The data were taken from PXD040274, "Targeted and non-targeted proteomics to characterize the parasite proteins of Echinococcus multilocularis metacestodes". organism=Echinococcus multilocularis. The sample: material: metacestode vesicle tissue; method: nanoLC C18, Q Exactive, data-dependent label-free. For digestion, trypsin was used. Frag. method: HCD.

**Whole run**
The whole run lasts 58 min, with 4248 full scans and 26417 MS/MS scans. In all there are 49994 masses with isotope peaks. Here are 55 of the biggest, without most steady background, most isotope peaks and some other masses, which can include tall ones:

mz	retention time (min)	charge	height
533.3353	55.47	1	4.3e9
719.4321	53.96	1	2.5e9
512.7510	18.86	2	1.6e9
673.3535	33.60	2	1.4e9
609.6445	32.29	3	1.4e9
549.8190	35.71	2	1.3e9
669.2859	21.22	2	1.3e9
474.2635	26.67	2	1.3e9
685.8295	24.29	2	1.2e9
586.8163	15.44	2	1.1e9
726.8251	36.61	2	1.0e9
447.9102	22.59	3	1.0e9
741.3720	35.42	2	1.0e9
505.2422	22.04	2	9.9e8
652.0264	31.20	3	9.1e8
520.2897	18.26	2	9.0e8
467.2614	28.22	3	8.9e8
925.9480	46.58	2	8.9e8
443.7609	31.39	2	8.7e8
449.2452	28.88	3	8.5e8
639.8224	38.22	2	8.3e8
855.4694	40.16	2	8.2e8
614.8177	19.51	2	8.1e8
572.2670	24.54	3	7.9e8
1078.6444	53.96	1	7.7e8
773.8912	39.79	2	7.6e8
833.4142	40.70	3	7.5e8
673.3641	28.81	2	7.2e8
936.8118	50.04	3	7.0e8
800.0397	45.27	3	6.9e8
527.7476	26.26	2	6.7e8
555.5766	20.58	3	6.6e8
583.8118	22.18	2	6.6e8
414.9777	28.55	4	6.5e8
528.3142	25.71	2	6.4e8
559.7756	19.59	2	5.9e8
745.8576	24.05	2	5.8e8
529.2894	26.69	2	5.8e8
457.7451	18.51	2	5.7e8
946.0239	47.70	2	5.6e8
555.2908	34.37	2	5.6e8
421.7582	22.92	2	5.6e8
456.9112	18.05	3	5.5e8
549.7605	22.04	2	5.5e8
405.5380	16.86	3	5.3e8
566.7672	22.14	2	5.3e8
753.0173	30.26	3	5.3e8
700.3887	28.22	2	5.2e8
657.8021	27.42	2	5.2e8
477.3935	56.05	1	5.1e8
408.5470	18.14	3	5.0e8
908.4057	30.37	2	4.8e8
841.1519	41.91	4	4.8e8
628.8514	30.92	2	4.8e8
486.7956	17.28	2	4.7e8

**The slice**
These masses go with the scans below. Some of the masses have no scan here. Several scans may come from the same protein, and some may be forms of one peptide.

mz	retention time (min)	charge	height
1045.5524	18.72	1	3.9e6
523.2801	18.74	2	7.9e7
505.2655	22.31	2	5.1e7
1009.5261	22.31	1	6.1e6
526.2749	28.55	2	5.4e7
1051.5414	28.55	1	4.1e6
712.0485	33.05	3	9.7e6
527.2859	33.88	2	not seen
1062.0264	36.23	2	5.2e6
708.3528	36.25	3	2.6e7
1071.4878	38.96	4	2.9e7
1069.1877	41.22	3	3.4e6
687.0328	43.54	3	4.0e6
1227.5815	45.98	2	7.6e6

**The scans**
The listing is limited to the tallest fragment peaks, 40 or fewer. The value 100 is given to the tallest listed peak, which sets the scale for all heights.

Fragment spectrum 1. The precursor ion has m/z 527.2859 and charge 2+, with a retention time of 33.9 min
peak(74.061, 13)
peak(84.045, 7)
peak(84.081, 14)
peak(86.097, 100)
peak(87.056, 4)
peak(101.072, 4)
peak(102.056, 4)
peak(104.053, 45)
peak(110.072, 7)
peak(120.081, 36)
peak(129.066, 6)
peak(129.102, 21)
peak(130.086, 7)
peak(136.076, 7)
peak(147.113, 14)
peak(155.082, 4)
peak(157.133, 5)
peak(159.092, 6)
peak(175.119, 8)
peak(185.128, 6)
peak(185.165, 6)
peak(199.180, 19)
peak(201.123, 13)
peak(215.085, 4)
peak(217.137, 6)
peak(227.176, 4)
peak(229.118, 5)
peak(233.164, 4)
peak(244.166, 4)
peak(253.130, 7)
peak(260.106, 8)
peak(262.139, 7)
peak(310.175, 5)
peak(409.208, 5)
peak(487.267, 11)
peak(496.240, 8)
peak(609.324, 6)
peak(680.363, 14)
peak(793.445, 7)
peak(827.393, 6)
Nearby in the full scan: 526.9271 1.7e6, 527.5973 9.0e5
Candidate sequences:
1. LLDALSMYK (prob. 90%)
Source protein: Spectrin beta chain (EmuJ_000849000, A0A068YF82)
Marked peaks: 84.081 immonium K-NH3; 86.097 immonium L/I; 104.053 immonium M; 129.102 y1-H2O; 130.086 y1-NH3; 136.076 immonium Y; 147.113 y1; 157.133 internal AL-CO; 185.128 internal AL; 199.180 a2; 201.123 internal LS; 227.176 b2; 229.118 internal LD; 310.175 y2; 827.393 y7

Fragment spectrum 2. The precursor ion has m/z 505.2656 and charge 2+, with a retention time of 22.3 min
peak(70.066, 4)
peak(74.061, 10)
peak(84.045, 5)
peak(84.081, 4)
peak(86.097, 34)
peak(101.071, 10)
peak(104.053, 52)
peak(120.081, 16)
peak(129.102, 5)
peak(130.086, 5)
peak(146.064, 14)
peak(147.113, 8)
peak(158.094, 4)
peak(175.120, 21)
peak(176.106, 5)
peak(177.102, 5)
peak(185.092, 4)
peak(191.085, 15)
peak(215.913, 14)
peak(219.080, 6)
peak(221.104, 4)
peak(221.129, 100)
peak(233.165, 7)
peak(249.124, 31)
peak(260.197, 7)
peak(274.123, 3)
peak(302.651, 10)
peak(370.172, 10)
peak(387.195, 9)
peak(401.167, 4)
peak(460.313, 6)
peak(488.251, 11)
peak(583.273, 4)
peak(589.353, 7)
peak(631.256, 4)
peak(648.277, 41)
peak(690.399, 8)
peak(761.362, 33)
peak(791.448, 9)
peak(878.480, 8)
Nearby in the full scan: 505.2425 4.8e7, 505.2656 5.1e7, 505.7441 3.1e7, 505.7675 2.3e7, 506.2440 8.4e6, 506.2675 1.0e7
Candidate sequences:
1. MSTTESLIK (prob. 99%)
Source protein: Spectrin beta chain (EmuJ_000849000, A0A068YF82)
Marked peaks: 74.061 immonium T; 84.045 immonium E-H2O; 84.081 immonium K-NH3; 86.097 immonium L/I; 104.053 immonium M; 129.102 y1-H2O; 130.086 y1-NH3; 147.113 y1; 191.085 a2; 219.080 b2; 260.197 y2; 460.313 y4; 589.353 y5; 690.399 y6; 791.448 y7; 878.480 y8

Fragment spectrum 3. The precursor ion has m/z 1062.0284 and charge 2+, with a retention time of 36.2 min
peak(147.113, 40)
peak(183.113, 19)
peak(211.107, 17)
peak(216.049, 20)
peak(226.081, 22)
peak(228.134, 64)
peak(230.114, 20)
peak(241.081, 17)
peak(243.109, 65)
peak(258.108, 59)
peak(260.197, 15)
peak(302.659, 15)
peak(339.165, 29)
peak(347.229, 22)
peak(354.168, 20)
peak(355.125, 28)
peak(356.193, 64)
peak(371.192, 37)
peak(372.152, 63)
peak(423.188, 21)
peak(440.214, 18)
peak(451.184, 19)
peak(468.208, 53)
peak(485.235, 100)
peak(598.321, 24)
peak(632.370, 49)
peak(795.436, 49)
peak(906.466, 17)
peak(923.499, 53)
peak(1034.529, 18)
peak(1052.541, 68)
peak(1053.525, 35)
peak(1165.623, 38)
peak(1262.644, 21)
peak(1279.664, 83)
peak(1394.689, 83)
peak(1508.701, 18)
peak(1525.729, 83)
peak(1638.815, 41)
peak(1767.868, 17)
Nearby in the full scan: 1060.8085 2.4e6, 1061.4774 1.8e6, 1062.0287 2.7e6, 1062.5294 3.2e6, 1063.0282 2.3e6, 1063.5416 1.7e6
Candidate sequences:
1. INQELMDNLEQYRESIK (prob. 99%)
Source protein: Spectrin beta chain (EmuJ_000849000, A0A068YF82)
Marked peaks: 147.113 y1; 211.107 b2-NH3; 228.134 b2; 230.114 internal QE-CO; 243.109 internal NQ; 258.108 internal QE; 260.197 y2; 339.165 b3-NH3; 347.229 y3; 356.193 b3; 371.192 internal QEL; 372.152 internal NQE; 468.208 b4-NH3; 485.235 b4; 598.321 b5; 632.370 y5; 795.436 y6; 906.466 y7-NH3; 923.499 y7; 1034.529 y8-H2O; 1052.541 y8; 1165.623 y9; 1262.644 y10-NH3; 1279.664 y10; 1394.689 y11; 1508.701 y12-NH3; 1525.729 y12; 1638.815 y13; 1767.868 y14

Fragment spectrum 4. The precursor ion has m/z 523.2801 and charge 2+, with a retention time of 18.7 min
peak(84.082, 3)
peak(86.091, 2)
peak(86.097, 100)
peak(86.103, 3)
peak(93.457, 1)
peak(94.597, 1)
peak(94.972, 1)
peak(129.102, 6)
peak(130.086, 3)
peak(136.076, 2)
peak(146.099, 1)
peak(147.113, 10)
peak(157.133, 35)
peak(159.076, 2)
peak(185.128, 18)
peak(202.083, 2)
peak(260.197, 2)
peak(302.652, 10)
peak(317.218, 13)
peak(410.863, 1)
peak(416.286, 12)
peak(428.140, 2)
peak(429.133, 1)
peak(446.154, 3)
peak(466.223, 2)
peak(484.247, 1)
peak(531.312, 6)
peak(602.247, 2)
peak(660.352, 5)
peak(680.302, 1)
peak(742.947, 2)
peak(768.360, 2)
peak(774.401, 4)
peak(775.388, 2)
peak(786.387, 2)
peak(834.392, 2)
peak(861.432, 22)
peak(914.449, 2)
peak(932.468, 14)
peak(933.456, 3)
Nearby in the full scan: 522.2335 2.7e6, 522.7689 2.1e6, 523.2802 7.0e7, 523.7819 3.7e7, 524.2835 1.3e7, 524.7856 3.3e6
Candidate sequences:
1. IASNEDVGLK (prob. 99%)
Source protein: Spectrin beta chain (EmuJ_000849000, A0A068YF82)
Marked peaks: 84.082 immonium K-NH3; 86.097 immonium L/I; 129.102 y1-H2O; 130.086 y1-NH3; 147.113 y1; 157.133 a2; 159.076 internal AS; 185.128 b2; 202.083 internal SN; 260.197 y2; 317.218 y3; 416.286 y4; 446.154 internal SNED; 531.312 y5; 660.352 y6; 774.401 y7; 861.432 y8; 914.449 y9-H2O; 932.468 y9

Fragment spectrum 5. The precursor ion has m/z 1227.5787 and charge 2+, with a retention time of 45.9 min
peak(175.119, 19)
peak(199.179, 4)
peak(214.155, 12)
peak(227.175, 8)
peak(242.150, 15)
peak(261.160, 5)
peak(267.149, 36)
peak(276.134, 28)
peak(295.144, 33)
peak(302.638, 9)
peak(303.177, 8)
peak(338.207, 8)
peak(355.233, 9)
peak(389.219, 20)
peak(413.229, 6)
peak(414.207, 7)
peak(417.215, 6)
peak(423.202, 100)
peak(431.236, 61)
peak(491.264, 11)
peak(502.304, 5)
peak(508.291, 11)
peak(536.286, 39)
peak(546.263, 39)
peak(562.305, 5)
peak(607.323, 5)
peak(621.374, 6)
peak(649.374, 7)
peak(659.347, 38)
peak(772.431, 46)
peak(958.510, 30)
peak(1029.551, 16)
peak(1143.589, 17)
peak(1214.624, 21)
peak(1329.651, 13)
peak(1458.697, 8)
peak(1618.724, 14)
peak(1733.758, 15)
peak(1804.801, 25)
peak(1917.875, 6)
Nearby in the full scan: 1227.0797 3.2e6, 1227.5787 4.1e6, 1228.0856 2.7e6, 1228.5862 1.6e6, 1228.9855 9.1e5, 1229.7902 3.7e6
Candidate sequences:
1. FFQLIADC[Carbamidomethyl]EDANAWLLDQQR at M+1 (prob. 99%)
Source protein: Spectrin beta chain (EmuJ_000849000, A0A068YF82)
Marked peaks: 175.119 y1; 199.179 internal LI-CO; 214.155 internal QL-CO; 227.175 internal LI; 242.150 internal QL; 267.149 a2; 276.134 internal FQ; 295.144 b2; 303.177 y2; 355.233 internal QLI; 389.219 internal FQL; 413.229 y3-H2O; 414.207 y3-NH3; 423.202 b3; 431.236 y3; 502.304 internal FQLI; 508.291 a4; 536.286 b4; 546.263 y4; 621.374 a5; 649.374 b5; 659.347 y5; 772.431 y6; 958.510 y7; 1029.551 y8; 1143.589 y9; 1214.624 y10; 1329.651 y11; 1458.697 y12; 1618.724 y13; 1733.758 y14; 1804.801 y15; 1917.875 y16

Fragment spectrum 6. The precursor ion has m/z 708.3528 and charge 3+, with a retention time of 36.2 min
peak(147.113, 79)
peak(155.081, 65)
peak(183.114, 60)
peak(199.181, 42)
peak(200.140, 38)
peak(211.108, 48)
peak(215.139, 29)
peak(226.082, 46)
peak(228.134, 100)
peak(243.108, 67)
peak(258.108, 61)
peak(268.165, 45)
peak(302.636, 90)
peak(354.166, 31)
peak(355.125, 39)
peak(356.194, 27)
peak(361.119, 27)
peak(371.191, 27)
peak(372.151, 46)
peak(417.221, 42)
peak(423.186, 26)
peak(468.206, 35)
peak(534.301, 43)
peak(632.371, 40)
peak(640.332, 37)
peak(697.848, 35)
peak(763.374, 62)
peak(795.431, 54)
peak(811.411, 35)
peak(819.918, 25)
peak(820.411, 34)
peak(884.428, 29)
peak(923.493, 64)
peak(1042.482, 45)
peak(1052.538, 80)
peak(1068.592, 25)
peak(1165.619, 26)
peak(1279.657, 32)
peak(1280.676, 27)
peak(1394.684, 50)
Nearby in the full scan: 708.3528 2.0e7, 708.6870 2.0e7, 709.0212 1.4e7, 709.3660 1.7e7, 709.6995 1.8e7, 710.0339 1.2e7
Same neutral mass as scan 3, at another charge and at about the same time. The peaks in common include scan 3's y1, y5, y6, y7, y8, y9, y10 and y11.
Candidate sequences:
1. INQELMDNLEQYRESIK (prob. 99%)
Source protein: Spectrin beta chain (EmuJ_000849000, A0A068YF82)
Marked peaks: 147.113 y1; 200.140 a2; 211.108 b2-NH3; 228.134 b2; 243.108 internal NQ; 258.108 internal QE; 356.194 b3; 361.119 internal MDN; 371.191 internal QEL; 372.151 internal NQE; 468.206 b4-NH3; 632.371 y5; 640.332 y10++; 697.848 y11++; 763.374 y12++; 795.431 y6; 811.411 y13-NH3++; 819.918 y13++; 884.428 y14++; 923.493 y7; 1052.538 y8; 1165.619 y9; 1279.657 y10; 1394.684 y11

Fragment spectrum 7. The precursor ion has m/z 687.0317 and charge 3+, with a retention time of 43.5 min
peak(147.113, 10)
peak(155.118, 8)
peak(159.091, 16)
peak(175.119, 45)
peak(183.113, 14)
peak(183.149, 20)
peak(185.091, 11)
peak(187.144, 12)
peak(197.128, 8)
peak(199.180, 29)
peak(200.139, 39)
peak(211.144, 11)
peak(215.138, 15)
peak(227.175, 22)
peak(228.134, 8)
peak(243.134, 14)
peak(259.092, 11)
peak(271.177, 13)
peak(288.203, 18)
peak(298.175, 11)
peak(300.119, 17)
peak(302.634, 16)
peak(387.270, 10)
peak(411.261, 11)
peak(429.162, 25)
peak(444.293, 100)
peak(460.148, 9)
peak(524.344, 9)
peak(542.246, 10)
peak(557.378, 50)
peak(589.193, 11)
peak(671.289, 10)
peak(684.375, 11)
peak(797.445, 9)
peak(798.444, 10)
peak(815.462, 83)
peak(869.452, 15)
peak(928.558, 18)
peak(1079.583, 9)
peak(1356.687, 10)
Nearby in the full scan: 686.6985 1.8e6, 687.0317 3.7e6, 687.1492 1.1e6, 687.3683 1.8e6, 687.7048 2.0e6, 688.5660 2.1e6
Candidate sequences:
1. LLTTLC[Carbamidomethyl]PSDEIEELGVIR at M+1 (prob. 99%)
Source protein: Spectrin beta chain (EmuJ_000849000, A0A068YF82)
Marked peaks: 175.119 y1; 185.091 internal PS; 187.144 internal LT-CO; 197.128 internal LT-H2O; 199.180 a2; 215.138 internal LT; 227.175 b2; 243.134 internal EI; 259.092 internal EE; 271.177 y2-NH3; 288.203 y2; 300.119 internal PSD; 387.270 y3; 411.261 b4-H2O; 429.162 internal PSDE; 444.293 y4; 460.148 internal C[Carbamidomethyl]PSD; 524.344 b5-H2O; 542.246 internal PSDEI; 557.378 y5; 671.289 internal PSDEIE; 684.375 b6-H2O; 797.445 y7-H2O; 798.444 y7-H2O iso1; 815.462 y7

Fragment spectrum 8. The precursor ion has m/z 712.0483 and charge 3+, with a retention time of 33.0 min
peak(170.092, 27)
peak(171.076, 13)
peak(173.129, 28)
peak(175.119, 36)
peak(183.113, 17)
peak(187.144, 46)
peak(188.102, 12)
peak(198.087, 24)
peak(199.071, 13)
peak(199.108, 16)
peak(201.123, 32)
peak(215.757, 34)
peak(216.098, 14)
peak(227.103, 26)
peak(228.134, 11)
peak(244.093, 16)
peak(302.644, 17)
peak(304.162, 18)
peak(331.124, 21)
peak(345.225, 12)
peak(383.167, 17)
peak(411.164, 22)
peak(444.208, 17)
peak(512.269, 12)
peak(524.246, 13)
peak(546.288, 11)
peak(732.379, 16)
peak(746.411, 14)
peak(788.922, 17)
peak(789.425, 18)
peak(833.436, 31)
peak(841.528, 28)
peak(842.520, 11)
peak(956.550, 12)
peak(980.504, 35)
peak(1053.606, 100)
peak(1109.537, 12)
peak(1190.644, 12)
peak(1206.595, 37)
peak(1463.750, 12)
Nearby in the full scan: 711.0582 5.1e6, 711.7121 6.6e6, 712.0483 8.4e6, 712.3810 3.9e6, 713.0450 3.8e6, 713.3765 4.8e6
Candidate sequences:
1. LSENLIGTDHPDAQQIIIR at M+1 (prob. 99%)
Source protein: Spectrin beta chain (EmuJ_000849000, A0A068YF82)
Marked peaks: 173.129 a2; 175.119 y1; 183.113 b2-H2O; 201.123 b2; 331.124 internal SEN; 411.164 internal GTDH; 444.208 b4; 732.379 y13++; 788.922 y14++; 789.425 y14++ iso1; 841.528 y7; 956.550 y8; 1053.606 y9; 1190.644 y10; 1463.750 y13

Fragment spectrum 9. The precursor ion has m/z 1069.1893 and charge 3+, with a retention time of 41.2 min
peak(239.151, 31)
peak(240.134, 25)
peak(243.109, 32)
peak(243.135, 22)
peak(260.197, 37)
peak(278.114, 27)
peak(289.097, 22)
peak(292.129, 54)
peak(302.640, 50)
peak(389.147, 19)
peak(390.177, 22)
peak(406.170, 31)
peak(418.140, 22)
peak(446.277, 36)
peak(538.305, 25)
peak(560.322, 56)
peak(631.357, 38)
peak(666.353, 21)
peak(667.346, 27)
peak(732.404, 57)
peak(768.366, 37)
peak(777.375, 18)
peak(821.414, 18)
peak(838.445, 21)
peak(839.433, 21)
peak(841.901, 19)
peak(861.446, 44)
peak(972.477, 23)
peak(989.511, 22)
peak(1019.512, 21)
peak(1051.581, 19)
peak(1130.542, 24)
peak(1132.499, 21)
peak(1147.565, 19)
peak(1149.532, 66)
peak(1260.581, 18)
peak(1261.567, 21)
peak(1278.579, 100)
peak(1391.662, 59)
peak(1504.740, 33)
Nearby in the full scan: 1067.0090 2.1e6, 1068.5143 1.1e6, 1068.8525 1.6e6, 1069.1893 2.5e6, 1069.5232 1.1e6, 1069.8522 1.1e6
Candidate sequences:
1. QKGQLETAYQYNQFLIEC[Carbamidomethyl]QETANWIK at M+2 (prob. 85%)
2. QKGQLETAYQYN[Deamidated]QFLIEC[Carbamidomethyl]QETANWIK at M+1 (prob. 10%)
The 1 Da shift has two readings: isotope or deamidation.
Source protein: Spectrin beta chain (EmuJ_000849000, A0A068YF82)
Marked peaks for the first candidate: 239.151 b2-H2O; 240.134 b2-NH3; 243.109 internal NQ; 243.135 internal LE; 260.197 y2; 278.114 internal YN; 289.097 internal C[Carbamidomethyl]Q; 292.129 internal YQ; 390.177 internal NQF; 406.170 internal QYN; 418.140 internal EC[Carbamidomethyl]Q; 446.277 y3; 538.305 b5-NH3; 560.322 y4; 631.357 y5; 666.353 b6-H2O; 667.346 b6-NH3; 732.404 y6; 768.366 b13-NH3++; 838.445 b8-H2O; 839.433 b8-NH3; 841.901 b14-NH3++; 861.446 y7; 972.477 y8-NH3; 989.511 y8; 1019.512 b9; 1130.542 b10-NH3; 1132.499 y9-NH3; 1147.565 b10; 1149.532 y9; 1260.581 y20++; 1261.567 y10-NH3; 1278.579 y10; 1391.662 y11; 1504.740 y12

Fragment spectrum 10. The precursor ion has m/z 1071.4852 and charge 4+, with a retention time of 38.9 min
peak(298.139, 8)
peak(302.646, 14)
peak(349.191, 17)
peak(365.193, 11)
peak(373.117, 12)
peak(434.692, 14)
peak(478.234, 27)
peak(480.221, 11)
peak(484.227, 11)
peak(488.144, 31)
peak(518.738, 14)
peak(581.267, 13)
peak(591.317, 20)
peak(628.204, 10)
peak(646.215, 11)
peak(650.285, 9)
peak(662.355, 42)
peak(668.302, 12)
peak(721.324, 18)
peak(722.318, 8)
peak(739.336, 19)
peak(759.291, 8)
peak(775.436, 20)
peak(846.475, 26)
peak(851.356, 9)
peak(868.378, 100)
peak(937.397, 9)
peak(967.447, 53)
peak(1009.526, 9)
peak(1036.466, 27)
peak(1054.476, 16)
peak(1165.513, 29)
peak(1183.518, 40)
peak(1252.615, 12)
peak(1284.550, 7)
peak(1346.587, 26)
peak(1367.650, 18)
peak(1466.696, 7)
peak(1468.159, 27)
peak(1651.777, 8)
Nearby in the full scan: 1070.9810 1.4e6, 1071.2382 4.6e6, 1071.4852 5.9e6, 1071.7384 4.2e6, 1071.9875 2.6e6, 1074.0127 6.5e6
Candidate sequences:
1. NLHDTSAEVSEYPDC[Carbamidomethyl]DSAITSSHLNAVDENYAIAIEMAK at M+2 (prob. 90%)
2. NLHDTSAEVSEYPDC[Carbamidomethyl]DSAITSSHLN[Deamidated]AVDENYAIAIEMAK at M+1 (prob. 10%)
The 1 Da shift has two readings: isotope or deamidation.
Source protein: Spectrin beta chain (EmuJ_000849000, A0A068YF82)
Marked peaks for the first candidate: 349.191 y3; 365.193 b3; 373.117 internal PDC[Carbamidomethyl]; 434.692 b8++; 478.234 y4; 480.221 b4; 484.227 b9++; 488.144 internal PDC[Carbamidomethyl]D; 518.738 b10-H2O++; 581.267 b5; 591.317 y5; 646.215 internal PDC[Carbamidomethyl]DSA; 650.285 b6-H2O; 662.355 y6; 668.302 b6; 721.324 b7-H2O; 722.318 b13++; 739.336 b7; 775.436 y7; 846.475 y8; 851.356 b8-NH3; 868.378 b8; 967.447 b9; 1009.526 y9; 1036.466 b10-H2O; 1054.476 b10; 1165.513 b11-H2O; 1183.518 b11; 1252.615 y11; 1346.587 b12; 1367.650 y12; 1468.159 y27++; 1651.777 y15

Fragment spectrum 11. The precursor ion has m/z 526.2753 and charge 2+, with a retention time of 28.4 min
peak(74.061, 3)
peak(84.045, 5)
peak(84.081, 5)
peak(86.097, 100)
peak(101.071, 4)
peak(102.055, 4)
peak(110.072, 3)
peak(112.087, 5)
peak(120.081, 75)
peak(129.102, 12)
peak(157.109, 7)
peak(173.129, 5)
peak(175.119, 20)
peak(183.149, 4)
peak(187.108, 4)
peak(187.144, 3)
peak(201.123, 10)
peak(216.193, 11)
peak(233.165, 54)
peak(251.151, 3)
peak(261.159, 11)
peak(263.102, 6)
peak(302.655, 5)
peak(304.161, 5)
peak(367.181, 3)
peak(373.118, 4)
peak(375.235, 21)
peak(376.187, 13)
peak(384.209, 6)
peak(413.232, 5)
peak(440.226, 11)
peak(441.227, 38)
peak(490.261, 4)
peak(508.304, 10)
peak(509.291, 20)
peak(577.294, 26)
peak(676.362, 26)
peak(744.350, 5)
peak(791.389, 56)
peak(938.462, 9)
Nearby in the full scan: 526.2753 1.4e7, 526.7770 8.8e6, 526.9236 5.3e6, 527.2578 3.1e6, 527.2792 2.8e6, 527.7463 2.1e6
Candidate sequences:
1. LFDVSDTVR (prob. 99%)
Source protein: Spectrin beta chain (EmuJ_000849000, A0A068YF82)
Marked peaks: 74.061 immonium T; 86.097 immonium L/I; 112.087 immonium R-NH3; 120.081 immonium F; 157.109 y1-H2O; 173.129 internal TV-CO; 175.119 y1; 187.108 internal VS; 201.123 internal TV; 233.165 a2; 261.159 b2; 263.102 internal FD; 375.235 y3; 376.187 b3; 490.261 y4; 577.294 y5; 676.362 y6; 791.389 y7; 938.462 y8

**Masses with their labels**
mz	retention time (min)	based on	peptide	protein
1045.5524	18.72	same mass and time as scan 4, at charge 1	IASNEDVGLK	Spectrin beta chain (A0A068YF82)
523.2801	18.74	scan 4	IASNEDVGLK	Spectrin beta chain (A0A068YF82)
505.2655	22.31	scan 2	MSTTESLIK	Spectrin beta chain (A0A068YF82)
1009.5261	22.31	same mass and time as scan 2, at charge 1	MSTTESLIK	Spectrin beta chain (A0A068YF82)
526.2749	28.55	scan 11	LFDVSDTVR	Spectrin beta chain (A0A068YF82)
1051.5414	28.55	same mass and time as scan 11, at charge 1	LFDVSDTVR	Spectrin beta chain (A0A068YF82)
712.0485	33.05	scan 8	LSENLIGTDHPDAQQIIIR at M+1	Spectrin beta chain (A0A068YF82)
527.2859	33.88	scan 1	LLDALSMYK	Spectrin beta chain (A0A068YF82)
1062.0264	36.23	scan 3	INQELMDNLEQYRESIK	Spectrin beta chain (A0A068YF82)
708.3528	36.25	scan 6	INQELMDNLEQYRESIK	Spectrin beta chain (A0A068YF82)
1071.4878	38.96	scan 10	NLHDTSAEVSEYPDC[Carbamidomethyl]DSAITSSHLNAVDENYAIAIEMAK at M+2	Spectrin beta chain (A0A068YF82)
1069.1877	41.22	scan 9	QKGQLETAYQYNQFLIEC[Carbamidomethyl]QETANWIK at M+2	Spectrin beta chain (A0A068YF82)
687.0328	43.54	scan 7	LLTTLC[Carbamidomethyl]PSDEIEELGVIR at M+1	Spectrin beta chain (A0A068YF82)
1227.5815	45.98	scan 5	FFQLIADC[Carbamidomethyl]EDANAWLLDQQR at M+1	Spectrin beta chain (A0A068YF82)

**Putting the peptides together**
- Scans 1, 2, 3, 4, 5, 6, 7, 8, 9, 10 and 11: 10 peptides of Spectrin beta chain (EmuJ_000849000, A0A068YF82). These scans cover residues 737-831, 837-854, 863-880, 903-921 and 939-964 of its 2332 residues.